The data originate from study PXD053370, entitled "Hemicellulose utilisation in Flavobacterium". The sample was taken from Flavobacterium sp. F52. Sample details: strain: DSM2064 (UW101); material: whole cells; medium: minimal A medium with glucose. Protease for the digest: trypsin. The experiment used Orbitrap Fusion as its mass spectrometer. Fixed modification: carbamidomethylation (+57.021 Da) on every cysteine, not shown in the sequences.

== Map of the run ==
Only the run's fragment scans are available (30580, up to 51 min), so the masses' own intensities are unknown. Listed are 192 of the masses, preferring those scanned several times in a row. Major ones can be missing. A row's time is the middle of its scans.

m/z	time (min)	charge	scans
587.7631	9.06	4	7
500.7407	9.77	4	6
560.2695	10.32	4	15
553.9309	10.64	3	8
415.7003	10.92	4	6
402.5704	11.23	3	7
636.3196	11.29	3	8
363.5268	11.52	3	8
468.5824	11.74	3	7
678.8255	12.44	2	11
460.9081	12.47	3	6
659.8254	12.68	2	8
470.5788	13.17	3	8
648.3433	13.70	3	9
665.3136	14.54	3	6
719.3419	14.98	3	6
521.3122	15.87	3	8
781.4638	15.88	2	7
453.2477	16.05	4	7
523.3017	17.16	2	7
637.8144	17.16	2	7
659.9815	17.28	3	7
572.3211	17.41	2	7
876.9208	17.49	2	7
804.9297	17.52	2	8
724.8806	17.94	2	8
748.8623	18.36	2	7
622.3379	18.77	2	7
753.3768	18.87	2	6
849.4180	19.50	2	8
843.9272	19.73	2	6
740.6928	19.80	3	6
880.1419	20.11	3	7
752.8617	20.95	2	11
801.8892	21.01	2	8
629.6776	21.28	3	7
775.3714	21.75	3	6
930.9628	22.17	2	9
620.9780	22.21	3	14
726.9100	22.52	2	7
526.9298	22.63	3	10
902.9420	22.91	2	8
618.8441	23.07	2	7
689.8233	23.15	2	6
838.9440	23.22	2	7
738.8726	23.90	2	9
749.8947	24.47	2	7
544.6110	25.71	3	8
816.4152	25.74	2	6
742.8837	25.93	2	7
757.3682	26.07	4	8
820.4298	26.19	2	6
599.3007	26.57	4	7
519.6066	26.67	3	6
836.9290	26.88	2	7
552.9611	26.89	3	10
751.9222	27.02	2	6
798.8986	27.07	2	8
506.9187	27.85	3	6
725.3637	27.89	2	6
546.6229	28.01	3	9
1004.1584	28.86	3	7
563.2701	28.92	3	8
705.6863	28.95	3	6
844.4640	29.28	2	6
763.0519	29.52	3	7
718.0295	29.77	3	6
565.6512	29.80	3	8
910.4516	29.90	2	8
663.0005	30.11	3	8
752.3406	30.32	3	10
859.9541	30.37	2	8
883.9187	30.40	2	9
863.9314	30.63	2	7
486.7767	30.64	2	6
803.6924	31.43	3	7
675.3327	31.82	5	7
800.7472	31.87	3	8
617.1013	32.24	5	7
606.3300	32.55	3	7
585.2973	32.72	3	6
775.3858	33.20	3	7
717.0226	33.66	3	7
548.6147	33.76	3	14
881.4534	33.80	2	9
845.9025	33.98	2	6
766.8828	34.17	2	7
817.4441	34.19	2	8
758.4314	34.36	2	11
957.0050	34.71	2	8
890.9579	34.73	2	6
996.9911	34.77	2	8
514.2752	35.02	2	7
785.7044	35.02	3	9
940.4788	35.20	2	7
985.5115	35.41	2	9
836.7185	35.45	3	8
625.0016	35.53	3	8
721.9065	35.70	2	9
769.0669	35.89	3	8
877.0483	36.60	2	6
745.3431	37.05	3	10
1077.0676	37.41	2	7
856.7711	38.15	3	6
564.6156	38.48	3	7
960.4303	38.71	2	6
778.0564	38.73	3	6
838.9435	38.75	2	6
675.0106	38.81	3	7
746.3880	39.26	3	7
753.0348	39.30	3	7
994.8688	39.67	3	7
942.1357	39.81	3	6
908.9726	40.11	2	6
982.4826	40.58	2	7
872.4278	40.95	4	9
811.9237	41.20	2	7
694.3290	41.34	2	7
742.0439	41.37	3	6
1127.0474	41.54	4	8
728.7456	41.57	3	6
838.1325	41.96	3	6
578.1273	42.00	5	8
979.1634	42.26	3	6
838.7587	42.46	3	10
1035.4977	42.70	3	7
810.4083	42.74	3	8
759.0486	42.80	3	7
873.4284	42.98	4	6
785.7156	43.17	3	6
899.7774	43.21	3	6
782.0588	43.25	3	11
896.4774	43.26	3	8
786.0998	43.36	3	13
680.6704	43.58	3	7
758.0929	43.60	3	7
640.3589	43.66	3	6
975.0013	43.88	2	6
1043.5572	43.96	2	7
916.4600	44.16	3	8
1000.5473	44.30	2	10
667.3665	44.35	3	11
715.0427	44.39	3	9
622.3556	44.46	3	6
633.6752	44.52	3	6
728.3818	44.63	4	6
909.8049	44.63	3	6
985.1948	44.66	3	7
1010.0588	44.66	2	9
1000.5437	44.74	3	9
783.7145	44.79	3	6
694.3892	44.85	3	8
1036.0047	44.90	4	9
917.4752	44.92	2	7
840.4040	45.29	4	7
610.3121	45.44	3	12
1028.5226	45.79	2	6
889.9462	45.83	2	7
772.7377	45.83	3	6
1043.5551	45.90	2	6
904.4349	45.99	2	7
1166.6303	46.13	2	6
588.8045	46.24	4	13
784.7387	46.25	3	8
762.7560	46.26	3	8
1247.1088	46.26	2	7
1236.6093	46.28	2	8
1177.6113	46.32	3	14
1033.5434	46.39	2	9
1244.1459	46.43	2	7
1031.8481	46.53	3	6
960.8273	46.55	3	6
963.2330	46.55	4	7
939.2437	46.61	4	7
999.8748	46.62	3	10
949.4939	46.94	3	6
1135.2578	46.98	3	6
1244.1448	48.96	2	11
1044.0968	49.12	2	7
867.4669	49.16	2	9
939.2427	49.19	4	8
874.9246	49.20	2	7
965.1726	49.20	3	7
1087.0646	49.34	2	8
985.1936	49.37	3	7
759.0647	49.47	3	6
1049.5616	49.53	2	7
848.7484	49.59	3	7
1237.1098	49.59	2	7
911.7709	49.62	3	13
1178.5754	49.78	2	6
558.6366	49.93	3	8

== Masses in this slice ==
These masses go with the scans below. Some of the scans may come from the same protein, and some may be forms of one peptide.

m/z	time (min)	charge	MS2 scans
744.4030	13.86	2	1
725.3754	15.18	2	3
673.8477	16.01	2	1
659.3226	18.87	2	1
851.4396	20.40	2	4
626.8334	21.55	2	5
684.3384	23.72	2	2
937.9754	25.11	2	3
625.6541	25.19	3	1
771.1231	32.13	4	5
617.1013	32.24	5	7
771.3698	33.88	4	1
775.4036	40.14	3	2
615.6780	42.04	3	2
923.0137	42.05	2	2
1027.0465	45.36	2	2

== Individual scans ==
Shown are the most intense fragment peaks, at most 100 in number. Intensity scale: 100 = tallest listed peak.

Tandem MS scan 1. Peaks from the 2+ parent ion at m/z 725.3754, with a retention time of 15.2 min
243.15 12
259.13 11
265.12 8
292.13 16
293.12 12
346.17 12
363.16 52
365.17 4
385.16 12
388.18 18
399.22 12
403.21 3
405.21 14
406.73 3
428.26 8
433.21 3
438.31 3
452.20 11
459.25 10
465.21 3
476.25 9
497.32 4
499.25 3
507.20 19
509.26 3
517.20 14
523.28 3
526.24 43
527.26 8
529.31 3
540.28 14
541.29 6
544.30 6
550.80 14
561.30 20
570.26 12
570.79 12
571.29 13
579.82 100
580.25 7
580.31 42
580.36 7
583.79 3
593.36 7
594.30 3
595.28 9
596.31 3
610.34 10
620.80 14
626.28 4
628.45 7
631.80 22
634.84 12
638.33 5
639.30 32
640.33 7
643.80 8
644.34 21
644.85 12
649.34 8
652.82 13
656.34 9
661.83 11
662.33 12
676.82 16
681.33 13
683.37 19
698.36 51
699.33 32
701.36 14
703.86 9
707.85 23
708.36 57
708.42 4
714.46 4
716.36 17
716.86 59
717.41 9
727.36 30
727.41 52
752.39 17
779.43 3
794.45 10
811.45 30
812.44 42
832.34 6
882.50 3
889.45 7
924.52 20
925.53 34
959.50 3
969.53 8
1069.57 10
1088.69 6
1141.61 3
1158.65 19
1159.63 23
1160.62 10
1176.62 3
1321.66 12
Assignment: YQAYIIHREEK (secure)
Labelled peaks:
mz,ion
561.30,y4
698.36,y5
811.45,y6
924.52,y7
544.30,y8++
579.82,y9++
292.13,b2
363.16,b3
526.24,b4
639.30,b5
752.39,b6
889.45,b7
523.28,b8++
259.13,y2-NH3
388.18,y3-NH3
681.33,y5-NH3
1069.57,y8-H2O
1141.61,y9-NH3
634.84,y10-H2O++
716.36,prec-H2O++
716.86,prec-NH3++
476.25,internal QAYI

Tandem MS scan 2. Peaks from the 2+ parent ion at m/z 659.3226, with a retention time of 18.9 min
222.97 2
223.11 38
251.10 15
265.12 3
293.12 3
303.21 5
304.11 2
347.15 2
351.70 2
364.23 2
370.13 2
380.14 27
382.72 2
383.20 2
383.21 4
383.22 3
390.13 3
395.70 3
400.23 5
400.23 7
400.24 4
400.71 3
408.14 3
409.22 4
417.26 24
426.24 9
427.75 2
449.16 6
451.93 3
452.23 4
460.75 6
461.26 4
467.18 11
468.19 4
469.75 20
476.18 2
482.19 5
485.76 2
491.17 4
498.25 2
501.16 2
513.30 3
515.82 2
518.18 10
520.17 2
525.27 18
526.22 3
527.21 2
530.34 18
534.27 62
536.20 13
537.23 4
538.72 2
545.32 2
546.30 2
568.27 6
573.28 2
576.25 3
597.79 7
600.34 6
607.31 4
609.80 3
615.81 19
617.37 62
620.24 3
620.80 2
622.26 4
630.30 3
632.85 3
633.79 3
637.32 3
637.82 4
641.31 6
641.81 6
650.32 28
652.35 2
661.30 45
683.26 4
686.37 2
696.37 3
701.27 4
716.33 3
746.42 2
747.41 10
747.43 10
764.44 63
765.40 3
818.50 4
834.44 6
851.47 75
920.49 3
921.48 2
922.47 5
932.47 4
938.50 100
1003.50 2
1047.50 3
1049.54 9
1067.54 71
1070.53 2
Assignment: SYESSFSINKR (secure)
Labelled peaks:
mz,ion
303.21,y2
417.26,y3
530.34,y4
617.37,y5
764.44,y6
382.72,y6++
851.47,y7
426.24,y7++
938.50,y8
469.75,y8++
1067.54,y9
534.27,y9++
615.81,y10++
251.10,b2
380.14,b3
467.18,b4
701.27,b6
400.23,y3-NH3
600.34,y5-NH3
746.42,y6-H2O
747.41,y6-NH3
834.44,y7-NH3
920.49,y8-H2O
921.48,y8-NH3
460.75,y8-H2O++
1049.54,y9-H2O
525.27,y9-H2O++
449.16,b4-H2O
536.20,b5-H2O
683.26,b6-H2O
223.11,a2
650.32,prec-H2O++
304.11,internal ESS

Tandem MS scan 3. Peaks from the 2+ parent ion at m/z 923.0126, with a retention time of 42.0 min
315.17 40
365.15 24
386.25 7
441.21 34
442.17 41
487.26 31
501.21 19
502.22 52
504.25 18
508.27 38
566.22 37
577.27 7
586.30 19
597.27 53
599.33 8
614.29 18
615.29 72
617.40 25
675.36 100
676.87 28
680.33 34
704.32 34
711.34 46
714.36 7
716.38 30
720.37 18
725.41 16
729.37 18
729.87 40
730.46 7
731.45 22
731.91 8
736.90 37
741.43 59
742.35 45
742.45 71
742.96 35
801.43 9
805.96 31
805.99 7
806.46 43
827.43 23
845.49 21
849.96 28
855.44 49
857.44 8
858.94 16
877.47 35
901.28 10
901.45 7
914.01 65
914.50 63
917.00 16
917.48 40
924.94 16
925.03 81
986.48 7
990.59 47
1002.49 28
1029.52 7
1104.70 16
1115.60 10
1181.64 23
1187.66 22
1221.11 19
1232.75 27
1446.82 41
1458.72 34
Assignment: SFEHLQLFLNEVLKK (secure)
Labelled peaks:
mz,ion
730.46,y6
990.59,y8
741.43,y12++
805.96,y13++
501.21,b4
614.29,b5
742.35,b6
855.44,b7
1002.49,b8
1115.60,b9
729.37,b12++
849.96,b14++
720.37,b12-H2O++
586.30,a5
714.36,a6
914.01,prec-H2O++
914.50,prec-NH3++
504.25,internal FLNE
806.46,y13++ 13C

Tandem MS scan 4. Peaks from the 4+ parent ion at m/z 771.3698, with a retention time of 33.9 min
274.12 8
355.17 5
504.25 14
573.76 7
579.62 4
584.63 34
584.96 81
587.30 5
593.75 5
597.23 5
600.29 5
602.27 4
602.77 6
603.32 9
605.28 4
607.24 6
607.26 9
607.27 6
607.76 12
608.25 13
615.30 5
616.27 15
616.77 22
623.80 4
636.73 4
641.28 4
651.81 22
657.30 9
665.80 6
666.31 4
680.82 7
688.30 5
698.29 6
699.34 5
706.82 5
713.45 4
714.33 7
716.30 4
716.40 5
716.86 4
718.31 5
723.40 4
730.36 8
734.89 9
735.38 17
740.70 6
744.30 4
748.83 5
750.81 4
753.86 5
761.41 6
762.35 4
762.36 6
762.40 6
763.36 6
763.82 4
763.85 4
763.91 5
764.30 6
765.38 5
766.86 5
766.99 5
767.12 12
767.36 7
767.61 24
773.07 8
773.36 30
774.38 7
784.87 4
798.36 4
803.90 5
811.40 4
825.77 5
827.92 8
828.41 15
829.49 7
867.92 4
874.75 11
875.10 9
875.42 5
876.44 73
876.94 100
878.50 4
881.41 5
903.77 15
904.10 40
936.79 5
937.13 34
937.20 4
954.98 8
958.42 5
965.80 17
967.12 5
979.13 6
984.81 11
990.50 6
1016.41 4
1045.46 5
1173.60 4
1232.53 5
Assignment: unknown

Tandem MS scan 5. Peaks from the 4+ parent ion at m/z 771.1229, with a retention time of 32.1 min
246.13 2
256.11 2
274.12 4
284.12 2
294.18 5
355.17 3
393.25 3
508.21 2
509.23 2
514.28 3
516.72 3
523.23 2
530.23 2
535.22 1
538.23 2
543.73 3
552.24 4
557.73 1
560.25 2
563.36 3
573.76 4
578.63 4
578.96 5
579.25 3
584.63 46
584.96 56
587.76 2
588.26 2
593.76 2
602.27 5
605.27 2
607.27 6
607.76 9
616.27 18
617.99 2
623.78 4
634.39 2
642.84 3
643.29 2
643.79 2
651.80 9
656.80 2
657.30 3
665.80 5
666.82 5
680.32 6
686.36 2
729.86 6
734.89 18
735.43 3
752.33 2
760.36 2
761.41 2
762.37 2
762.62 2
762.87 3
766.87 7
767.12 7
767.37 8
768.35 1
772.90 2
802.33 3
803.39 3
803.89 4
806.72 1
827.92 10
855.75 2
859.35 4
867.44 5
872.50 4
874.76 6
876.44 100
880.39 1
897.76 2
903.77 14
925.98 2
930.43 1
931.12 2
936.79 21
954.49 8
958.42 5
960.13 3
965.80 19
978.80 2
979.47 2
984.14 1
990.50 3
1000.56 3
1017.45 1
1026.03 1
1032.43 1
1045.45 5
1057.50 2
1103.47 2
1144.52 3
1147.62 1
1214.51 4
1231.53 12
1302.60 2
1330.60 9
Assignment: WSVSGDREDAAGVPDAPSHFQHTAGLVFK (secure)
Labelled peaks:
mz,ion
294.18,y2
393.25,y3
563.36,y5
634.39,y6
735.43,y7
872.50,y8
1000.56,y9
1147.62,y10
642.84,y11++
686.36,y12++
734.89,y13++
827.92,y15++
876.44,y16++
584.63,y16+++
925.98,y17++
954.49,y18++
855.75,y24+++
874.76,y25+++
903.77,y26+++
936.79,y27+++
965.80,y28+++
274.12,b2
1032.43,b9
516.72,b9++
1103.47,b10
552.24,b10++
587.76,b11++
1231.53,b12
616.27,b12++
1330.60,b13
665.80,b13++
761.41,y14-H2O++
867.44,y16-H2O++
256.11,b2-H2O
355.17,b3-H2O
508.21,b9-NH3++
543.73,b10-NH3++
579.25,b11-NH3++
1214.51,b12-NH3
607.27,b12-H2O++
607.76,b12-NH3++
656.80,b13-H2O++
1302.60,a13
766.87,prec-NH3++++
284.12,internal PDA
605.27,internal PDAPSH
584.96,y16+++ 13C
588.26,b11++ 13C
657.30,b13-H2O++ 13C
767.12,prec-NH3++++ 13C
767.37,prec-NH3++++ 13C2

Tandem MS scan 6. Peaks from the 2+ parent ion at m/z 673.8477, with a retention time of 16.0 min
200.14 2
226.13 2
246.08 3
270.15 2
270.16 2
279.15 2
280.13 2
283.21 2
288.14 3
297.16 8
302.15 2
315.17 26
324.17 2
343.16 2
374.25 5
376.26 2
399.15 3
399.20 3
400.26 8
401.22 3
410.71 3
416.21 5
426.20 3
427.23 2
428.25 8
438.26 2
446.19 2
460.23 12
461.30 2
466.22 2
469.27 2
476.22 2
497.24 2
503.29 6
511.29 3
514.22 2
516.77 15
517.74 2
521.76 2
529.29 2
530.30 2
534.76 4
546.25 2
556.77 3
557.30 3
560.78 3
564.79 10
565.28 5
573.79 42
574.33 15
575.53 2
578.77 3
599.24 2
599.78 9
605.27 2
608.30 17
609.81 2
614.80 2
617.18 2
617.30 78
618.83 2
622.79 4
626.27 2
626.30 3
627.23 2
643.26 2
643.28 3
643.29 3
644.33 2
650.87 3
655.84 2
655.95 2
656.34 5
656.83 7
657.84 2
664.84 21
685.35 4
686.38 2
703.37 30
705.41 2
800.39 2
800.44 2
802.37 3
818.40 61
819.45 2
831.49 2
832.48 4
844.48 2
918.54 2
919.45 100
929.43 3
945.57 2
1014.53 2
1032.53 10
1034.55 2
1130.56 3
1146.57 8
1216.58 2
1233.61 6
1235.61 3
Assignment: ISNLTDEAEKAR (secure)
Labelled peaks:
mz,ion
374.25,y3
503.29,y4
574.33,y5
703.37,y6
818.40,y7
919.45,y8
460.23,y8++
1032.53,y9
516.77,y9++
1146.57,y10
573.79,y10++
1233.61,y11
617.30,y11++
315.17,b3
428.25,b4
529.29,b5
644.33,b6
557.30,y5-NH3
800.39,y7-H2O
1014.53,y9-H2O
564.79,y10-H2O++
565.28,y10-NH3++
1216.58,y11-NH3
608.30,y11-H2O++
297.16,b3-H2O
511.29,b5-H2O
400.26,a4
664.84,prec-H2O++
416.21,internal SNLT

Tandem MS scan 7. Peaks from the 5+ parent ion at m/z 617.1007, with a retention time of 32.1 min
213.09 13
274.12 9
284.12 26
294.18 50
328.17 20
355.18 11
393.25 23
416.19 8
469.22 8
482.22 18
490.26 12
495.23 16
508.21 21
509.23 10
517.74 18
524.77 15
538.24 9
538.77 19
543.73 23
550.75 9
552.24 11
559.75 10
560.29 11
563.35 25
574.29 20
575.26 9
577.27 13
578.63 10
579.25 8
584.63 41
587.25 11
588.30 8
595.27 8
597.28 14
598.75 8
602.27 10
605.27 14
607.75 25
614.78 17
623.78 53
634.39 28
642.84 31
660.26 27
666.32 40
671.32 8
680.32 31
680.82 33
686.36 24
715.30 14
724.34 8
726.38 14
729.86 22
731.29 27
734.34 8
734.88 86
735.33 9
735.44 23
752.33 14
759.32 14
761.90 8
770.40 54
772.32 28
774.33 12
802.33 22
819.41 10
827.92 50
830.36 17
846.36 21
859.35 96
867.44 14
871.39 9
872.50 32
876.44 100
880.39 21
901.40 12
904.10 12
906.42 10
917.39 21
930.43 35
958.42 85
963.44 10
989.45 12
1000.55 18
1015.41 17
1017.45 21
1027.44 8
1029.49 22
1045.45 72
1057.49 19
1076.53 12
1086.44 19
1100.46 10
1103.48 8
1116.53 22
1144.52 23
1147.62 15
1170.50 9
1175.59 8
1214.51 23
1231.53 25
Same neutral mass as scan 5, in a different charge state and at about the same time. The peaks in common include that scan's y9, y10, y11++, y12++, y13++, y15++, y16++ and y16+++.
Assignment: WSVSGDREDAAGVPDAPSHFQHTAGLVFK (secure)
Labelled peaks:
mz,ion
294.18,y2
393.25,y3
563.35,y5
634.39,y6
735.44,y7
872.50,y8
1000.55,y9
1147.62,y10
642.84,y11++
686.36,y12++
734.88,y13++
490.26,y13+++
770.40,y14++
827.92,y15++
876.44,y16++
584.63,y16+++
274.12,b2
1103.48,b10
552.24,b10++
1231.53,b12
819.41,y15-NH3++
867.44,y16-H2O++
355.18,b3-H2O
1015.41,b9-NH3
508.21,b9-NH3++
1086.44,b10-NH3
543.73,b10-NH3++
579.25,b11-NH3++
1214.51,b12-NH3
607.75,b12-NH3++
284.12,internal PDA
416.19,internal SGDR
469.22,internal PSHF
597.28,internal PSHFQ
605.27,internal PDAPSH
734.34,internal PSHFQH

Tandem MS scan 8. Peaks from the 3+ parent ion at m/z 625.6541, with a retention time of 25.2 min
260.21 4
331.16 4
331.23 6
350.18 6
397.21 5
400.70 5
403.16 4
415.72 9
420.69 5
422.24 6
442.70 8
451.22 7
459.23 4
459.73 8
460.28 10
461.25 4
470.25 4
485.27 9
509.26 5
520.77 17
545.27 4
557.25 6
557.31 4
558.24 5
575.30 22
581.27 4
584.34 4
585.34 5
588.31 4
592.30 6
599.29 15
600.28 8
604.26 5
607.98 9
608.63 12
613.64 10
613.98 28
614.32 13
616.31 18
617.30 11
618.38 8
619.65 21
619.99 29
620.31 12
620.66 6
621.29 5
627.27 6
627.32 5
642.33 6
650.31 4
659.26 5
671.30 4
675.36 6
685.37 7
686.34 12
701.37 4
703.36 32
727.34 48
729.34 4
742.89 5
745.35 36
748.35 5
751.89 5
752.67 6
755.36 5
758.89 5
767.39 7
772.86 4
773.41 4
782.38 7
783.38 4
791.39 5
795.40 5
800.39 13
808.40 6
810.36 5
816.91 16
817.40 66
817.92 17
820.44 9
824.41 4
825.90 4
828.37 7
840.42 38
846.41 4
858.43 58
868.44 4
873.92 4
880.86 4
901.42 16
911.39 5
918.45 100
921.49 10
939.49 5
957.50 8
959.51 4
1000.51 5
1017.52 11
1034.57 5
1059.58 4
Assignment: ELMKDQLVTNQDEALK (secure)
Labelled peaks:
mz,ion
331.23,y3
460.28,y4
575.30,y5
703.36,y6
817.40,y7
918.45,y8
459.73,y8++
1017.52,y9
509.26,y9++
816.91,y14++
617.30,b5
745.35,b6
858.43,b7
957.50,b8
772.86,b13++
686.34,y6-NH3
400.70,y7-NH3++
901.42,y8-NH3
451.22,y8-NH3++
742.89,y13-NH3++
808.40,y14-NH3++
599.29,b5-H2O
727.34,b6-H2O
840.42,b7-H2O
939.49,b8-H2O
470.25,b8-H2O++
520.77,b9-H2O++
642.33,b11-NH3++
619.65,prec-H2O+++
619.99,prec-NH3+++
485.27,internal KDQL

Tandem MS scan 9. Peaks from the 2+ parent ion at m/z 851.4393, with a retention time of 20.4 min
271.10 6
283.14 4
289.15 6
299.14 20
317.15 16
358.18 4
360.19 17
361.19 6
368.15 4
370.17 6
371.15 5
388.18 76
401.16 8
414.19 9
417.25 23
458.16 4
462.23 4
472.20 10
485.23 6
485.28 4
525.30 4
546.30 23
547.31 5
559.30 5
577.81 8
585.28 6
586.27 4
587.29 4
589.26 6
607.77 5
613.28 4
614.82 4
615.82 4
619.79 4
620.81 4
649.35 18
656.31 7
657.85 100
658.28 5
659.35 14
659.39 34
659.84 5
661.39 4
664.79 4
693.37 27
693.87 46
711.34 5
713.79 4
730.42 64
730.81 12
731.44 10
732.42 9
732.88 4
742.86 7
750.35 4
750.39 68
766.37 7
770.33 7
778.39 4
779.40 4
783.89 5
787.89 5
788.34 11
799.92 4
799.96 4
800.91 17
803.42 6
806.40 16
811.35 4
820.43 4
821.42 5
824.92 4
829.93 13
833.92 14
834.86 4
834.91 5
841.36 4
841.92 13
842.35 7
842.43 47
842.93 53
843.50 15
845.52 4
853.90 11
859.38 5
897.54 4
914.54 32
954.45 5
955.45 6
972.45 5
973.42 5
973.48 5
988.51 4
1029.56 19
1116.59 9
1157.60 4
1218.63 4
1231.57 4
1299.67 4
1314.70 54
Assignment: TTNAPTSDALALENRK (secure)
Labelled peaks:
mz,ion
417.25,y3
546.30,y4
730.42,y6
843.50,y7
914.54,y8
1029.56,y9
1116.59,y10
1314.70,y12
657.85,y12++
693.37,y13++
750.39,y14++
800.91,y15++
317.15,b3
388.18,b4
788.34,b8
859.38,b9
972.45,b10
778.39,b15++
299.14,b3-H2O
370.17,b4-H2O
371.15,b4-NH3
770.33,b8-H2O
841.36,b9-H2O
842.35,b9-NH3
954.45,b10-H2O
289.15,a3
842.43,prec-H2O++
842.93,prec-NH3++
401.16,internal PTSD
472.20,internal PTSDA
955.45,b10-H2O 13C

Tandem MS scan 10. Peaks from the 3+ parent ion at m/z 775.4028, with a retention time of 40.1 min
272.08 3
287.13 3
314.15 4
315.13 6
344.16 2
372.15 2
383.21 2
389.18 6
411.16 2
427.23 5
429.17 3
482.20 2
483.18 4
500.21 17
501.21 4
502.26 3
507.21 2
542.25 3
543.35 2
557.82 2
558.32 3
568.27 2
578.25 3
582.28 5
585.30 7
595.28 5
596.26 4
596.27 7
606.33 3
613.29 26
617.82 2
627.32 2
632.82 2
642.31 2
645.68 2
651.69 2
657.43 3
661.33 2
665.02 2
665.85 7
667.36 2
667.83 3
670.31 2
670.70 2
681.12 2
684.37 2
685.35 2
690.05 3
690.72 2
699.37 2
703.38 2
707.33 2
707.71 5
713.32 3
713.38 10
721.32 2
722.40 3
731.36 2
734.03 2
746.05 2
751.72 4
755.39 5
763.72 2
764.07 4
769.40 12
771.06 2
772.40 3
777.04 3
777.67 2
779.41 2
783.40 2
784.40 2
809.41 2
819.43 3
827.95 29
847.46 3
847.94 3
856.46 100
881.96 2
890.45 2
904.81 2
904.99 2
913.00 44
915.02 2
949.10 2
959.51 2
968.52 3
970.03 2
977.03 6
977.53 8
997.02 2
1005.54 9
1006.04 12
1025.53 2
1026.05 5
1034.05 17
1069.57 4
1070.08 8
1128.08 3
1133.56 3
Assignment: ADAGGQIGPNLTDDRWILGGGIK (secure)
Protein: Cytochrome c oxidase cbb3-type subunit 3 (SAMN02927916_1396, A0ABY0LHZ3, Flavobacterium anhuiense)
Labelled peaks:
mz,ion
657.43,y7
557.82,y10++
665.85,y12++
722.40,y13++
779.41,y14++
827.95,y15++
856.46,y16++
913.00,y17++
977.03,y18++
1005.54,y19++
1034.05,y20++
1069.57,y21++
713.38,y21+++
751.72,y22+++
315.13,b4
372.15,b5
500.21,b6
613.29,b7
670.31,b8
606.33,y11-H2O++
819.43,y15-NH3++
847.46,y16-H2O++
847.94,y16-NH3++
968.52,y18-NH3++
997.02,y19-NH3++
1025.53,y20-NH3++
482.20,b6-H2O
483.18,b6-NH3
595.28,b7-H2O
596.27,b7-NH3
287.13,a4
344.16,a5
585.30,a7
769.40,prec-H2O+++
314.15,internal AGGQ
977.53,y18++ 13C
1006.04,y19++ 13C
1070.08,y21++ 13C

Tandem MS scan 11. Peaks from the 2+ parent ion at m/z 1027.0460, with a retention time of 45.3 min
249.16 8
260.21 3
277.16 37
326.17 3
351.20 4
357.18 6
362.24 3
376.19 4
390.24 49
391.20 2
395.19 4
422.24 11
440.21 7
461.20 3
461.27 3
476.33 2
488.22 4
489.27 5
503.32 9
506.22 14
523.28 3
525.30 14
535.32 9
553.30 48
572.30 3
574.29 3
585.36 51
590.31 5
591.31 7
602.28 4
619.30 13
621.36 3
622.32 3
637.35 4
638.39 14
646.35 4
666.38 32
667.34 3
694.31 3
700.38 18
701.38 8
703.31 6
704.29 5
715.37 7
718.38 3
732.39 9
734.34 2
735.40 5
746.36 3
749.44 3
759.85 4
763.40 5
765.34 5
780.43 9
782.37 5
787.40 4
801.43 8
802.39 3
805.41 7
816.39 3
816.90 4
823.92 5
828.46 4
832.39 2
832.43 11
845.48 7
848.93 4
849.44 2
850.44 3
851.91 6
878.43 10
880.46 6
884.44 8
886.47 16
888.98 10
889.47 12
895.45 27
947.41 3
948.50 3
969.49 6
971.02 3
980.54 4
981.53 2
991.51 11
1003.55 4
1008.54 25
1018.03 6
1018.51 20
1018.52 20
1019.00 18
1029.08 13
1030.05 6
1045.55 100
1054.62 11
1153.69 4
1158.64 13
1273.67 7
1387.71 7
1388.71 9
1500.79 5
Assignment: YLIYLNDLPFTDPDILK (secure)
Labelled peaks:
mz,ion
585.36,y5
700.38,y6
801.43,y7
948.50,y8
1045.55,y9
523.28,y9++
1158.64,y10
1273.67,y11
1387.71,y12
1500.79,y13
832.43,y14++
888.98,y15++
277.16,b2
390.24,b3
553.30,b4
666.38,b5
780.43,b6
895.45,b7
1008.54,b8
823.92,y14-NH3++
880.46,y15-NH3++
763.40,b6-NH3
878.43,b7-NH3
991.51,b8-NH3
249.16,a2
362.24,a3
525.30,a4
638.39,a5
980.54,a8
1018.03,prec-H2O++
1018.52,prec-NH3++
326.17,internal DLP
440.21,internal NDLP
461.20,internal PFTD
503.32,internal LIYL
506.22,internal YLND
1388.71,y12 13C

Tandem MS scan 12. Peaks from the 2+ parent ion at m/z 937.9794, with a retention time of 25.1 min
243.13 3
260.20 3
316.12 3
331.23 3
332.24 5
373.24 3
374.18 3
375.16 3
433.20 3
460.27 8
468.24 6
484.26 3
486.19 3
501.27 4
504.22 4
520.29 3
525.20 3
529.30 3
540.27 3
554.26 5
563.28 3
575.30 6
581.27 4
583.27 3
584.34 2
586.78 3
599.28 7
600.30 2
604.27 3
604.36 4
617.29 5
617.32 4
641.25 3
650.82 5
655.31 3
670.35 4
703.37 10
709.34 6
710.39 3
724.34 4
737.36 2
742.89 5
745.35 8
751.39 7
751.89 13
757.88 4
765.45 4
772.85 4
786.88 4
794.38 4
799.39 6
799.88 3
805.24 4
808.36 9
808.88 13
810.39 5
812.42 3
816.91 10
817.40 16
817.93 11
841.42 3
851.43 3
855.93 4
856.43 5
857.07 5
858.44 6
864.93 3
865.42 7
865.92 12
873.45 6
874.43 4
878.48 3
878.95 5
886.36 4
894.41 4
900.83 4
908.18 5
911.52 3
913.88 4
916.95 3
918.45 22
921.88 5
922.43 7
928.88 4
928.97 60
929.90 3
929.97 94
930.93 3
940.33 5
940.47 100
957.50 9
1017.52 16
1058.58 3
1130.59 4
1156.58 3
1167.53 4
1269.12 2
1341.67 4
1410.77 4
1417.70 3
Same neutral mass as scan 8, in a different charge state and at about the same time. Recurring here: scan 8's y3, y4, y5, y6, y7, y8, y9 and y14++.
Assignment: ELMKDQLVTNQDEALK (secure)
Labelled peaks:
mz,ion
260.20,y2
331.23,y3
460.27,y4
575.30,y5
703.37,y6
817.40,y7
918.45,y8
1017.52,y9
1130.59,y10
751.39,y13++
816.91,y14++
873.45,y15++
243.13,b2
374.18,b3
617.29,b5
745.35,b6
858.44,b7
957.50,b8
650.82,b11++
772.85,b13++
864.93,b15++
799.39,y7-H2O
742.89,y13-NH3++
484.26,b4-H2O
599.28,b5-H2O
841.42,b7-NH3
940.47,b8-NH3
799.88,b14-NH3++
855.93,b15-H2O++
856.43,b15-NH3++
928.97,prec-H2O++

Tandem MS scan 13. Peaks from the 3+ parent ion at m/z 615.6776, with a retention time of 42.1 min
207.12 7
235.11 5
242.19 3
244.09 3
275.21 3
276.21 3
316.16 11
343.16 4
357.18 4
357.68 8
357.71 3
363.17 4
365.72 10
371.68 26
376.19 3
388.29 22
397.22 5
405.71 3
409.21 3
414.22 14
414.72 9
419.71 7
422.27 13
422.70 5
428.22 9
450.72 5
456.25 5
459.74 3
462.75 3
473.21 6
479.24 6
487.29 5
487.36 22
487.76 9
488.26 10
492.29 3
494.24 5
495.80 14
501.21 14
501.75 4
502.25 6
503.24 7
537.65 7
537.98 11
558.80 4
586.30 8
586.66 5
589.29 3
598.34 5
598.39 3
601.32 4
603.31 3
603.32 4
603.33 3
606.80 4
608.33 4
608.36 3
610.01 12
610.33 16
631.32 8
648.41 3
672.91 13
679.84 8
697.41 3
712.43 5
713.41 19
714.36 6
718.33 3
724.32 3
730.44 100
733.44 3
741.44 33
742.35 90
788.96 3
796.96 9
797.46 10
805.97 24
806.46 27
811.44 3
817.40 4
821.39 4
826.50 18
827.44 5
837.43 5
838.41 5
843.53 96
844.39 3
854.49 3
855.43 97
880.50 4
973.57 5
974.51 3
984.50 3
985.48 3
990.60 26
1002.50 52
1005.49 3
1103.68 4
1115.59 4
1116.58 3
Same neutral mass as scan 3, at another charge and at about the same time. Shared peaks include scan 3's b6, b7, b8, b9, y6, y8, y12++ and y13++.
Assignment: SFEHLQLFLNEVLKK (secure)
Labelled peaks:
mz,ion
275.21,y2
388.29,y3
487.36,y4
730.44,y6
365.72,y6++
843.53,y7
422.27,y7++
990.60,y8
495.80,y8++
1103.68,y9
672.91,y11++
741.44,y12++
805.97,y13++
537.65,y13+++
586.66,y14+++
235.11,b2
501.21,b4
742.35,b6
371.68,b6++
855.43,b7
428.22,b7++
1002.50,b8
501.75,b8++
1115.59,b9
679.84,b11++
598.39,y5-H2O
712.43,y6-H2O
713.41,y6-NH3
826.50,y7-NH3
973.57,y8-NH3
487.29,y8-NH3++
796.96,y13-H2O++
797.46,y13-NH3++
363.17,b6-NH3++
837.43,b7-H2O
838.41,b7-NH3
419.71,b7-NH3++
984.50,b8-H2O
985.48,b8-NH3
606.80,b10-NH3++
207.12,a2
473.21,a4
714.36,a6
827.44,a7
610.01,prec-NH3+++
244.09,internal NE
343.16,internal NEV
357.18,internal LNE
456.25,internal LNEV
492.29,internal HLQL
537.98,y13+++ 13C
806.46,y13++ 13C

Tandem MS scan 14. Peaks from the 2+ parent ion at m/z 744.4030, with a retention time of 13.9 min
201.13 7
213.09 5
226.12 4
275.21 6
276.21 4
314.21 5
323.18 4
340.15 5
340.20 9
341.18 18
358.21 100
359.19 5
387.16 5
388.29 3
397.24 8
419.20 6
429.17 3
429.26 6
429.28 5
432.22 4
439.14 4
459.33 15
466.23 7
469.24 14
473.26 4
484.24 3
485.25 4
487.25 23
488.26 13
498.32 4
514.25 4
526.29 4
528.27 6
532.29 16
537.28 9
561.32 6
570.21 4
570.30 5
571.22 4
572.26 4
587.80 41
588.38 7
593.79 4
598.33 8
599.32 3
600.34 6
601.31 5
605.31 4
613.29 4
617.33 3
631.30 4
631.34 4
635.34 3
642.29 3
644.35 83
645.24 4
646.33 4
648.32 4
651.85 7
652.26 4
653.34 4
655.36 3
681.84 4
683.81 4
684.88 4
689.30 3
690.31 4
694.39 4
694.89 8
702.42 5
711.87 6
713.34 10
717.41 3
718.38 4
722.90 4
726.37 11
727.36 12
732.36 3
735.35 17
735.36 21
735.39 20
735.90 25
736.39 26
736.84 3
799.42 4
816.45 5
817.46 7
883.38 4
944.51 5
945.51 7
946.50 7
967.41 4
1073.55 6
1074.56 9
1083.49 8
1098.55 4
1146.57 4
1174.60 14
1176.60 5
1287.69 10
Assignment: TVITEQNNEAIKK (secure)
Labelled peaks:
mz,ion
275.21,y2
388.29,y3
459.33,y4
588.38,y5
702.42,y6
816.45,y7
944.51,y8
1073.55,y9
537.28,y9++
1174.60,y10
587.80,y10++
1287.69,y11
644.35,y11++
314.21,b3
799.42,y7-NH3
528.27,y9-H2O++
635.34,y11-H2O++
684.88,y12-H2O++
397.24,b4-H2O
526.29,b5-H2O
1083.49,b10-NH3
735.39,prec-H2O++
735.90,prec-NH3++
429.17,internal NNEA
736.39,prec-NH3++ 13C

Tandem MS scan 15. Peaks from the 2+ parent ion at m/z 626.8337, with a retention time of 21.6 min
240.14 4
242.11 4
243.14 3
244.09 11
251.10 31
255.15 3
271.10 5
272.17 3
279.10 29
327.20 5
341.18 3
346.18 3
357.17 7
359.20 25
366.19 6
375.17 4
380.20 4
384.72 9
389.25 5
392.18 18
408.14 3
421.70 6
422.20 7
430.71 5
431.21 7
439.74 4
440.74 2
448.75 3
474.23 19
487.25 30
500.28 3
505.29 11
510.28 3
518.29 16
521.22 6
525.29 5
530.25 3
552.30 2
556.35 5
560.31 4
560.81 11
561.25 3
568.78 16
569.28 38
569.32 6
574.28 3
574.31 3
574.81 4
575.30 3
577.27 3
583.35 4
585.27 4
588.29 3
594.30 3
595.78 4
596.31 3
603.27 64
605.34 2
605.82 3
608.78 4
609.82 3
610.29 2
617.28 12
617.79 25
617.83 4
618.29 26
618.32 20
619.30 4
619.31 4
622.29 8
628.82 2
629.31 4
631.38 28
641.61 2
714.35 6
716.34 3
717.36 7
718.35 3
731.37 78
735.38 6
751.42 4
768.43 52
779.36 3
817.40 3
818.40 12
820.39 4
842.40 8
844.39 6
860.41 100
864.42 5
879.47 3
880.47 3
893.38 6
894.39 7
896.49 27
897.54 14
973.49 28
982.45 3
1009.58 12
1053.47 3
Assignment: DQLQHIEITR (favoured); or DQLQHLEITR (outside chance)
Mass alone cannot separate the I and L versions.
Protein: Tryptophan--tRNA ligase (SAMN02927916_0918, A0ABY0LCV8, Flavobacterium anhuiense)
Labelled peaks for the leading candidate:
mz,ion
389.25,y3
518.29,y4
631.38,y5
768.43,y6
384.72,y6++
896.49,y7
448.75,y7++
1009.58,y8
505.29,y8++
569.32,y9++
244.09,b2
357.17,b3
622.29,b5
735.38,b6
864.42,b7
500.28,y4-H2O
879.47,y7-NH3
439.74,y7-H2O++
560.31,y9-H2O++
560.81,y9-NH3++
717.36,b6-H2O
718.35,b6-NH3
617.83,prec-H2O++
618.32,prec-NH3++
880.47,y7-NH3 13C

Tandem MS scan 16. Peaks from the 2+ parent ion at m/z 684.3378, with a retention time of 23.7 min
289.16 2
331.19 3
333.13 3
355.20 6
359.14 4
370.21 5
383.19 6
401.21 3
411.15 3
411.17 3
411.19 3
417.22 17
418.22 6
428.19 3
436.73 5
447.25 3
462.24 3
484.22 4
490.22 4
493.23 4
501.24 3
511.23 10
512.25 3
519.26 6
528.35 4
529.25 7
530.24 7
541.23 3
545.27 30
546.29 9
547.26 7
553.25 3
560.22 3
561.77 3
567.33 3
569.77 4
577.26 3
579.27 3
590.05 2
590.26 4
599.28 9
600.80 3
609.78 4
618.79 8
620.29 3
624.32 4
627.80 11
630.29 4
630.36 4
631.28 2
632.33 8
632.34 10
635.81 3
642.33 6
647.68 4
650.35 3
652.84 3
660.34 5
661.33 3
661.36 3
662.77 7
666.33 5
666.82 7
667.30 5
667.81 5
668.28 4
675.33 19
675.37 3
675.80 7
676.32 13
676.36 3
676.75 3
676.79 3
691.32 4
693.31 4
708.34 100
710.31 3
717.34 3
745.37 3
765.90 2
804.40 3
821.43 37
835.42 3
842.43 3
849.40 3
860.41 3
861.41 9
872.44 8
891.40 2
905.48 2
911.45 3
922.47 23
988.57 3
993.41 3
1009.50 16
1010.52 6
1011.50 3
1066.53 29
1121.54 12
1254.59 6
Assignment: IGMGSTIYQGANR (secure)
Labelled peaks:
mz,ion
289.16,y2
417.22,y4
545.27,y5
708.34,y6
821.43,y7
922.47,y8
1009.50,y9
1066.53,y10
599.28,y11++
1254.59,y12
627.80,y12++
547.26,b6
660.34,b7
691.32,y6-NH3
804.40,y7-NH3
618.79,y12-H2O++
428.19,b5-H2O
529.25,b6-H2O
642.33,b7-H2O
519.26,a6
632.34,a7
675.33,prec-H2O++
462.24,internal IYQG

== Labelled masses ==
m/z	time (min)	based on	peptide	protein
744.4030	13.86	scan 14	TVITEQNNEAIKK	-
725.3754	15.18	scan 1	YQAYIIHREEK	-
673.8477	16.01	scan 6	ISNLTDEAEKAR	-
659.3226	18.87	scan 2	SYESSFSINKR	-
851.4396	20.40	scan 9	TTNAPTSDALALENRK	-
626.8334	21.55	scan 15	DQLQHIEITR (I or L uncertain)	Tryptophan--tRNA ligase (A0ABY0LCV8)
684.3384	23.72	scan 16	IGMGSTIYQGANR	-
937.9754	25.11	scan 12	ELMKDQLVTNQDEALK	-
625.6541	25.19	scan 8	ELMKDQLVTNQDEALK	-
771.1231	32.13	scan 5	WSVSGDREDAAGVPDAPSHFQHTAGLVFK	-
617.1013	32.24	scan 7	WSVSGDREDAAGVPDAPSHFQHTAGLVFK	-
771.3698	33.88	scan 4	not assigned	-
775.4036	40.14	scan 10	ADAGGQIGPNLTDDRWILGGGIK	Cytochrome c oxidase cbb3-type subunit 3 (A0ABY0LHZ3)
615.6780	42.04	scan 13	SFEHLQLFLNEVLKK	-
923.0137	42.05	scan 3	SFEHLQLFLNEVLKK	-
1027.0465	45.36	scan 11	YLIYLNDLPFTDPDILK	-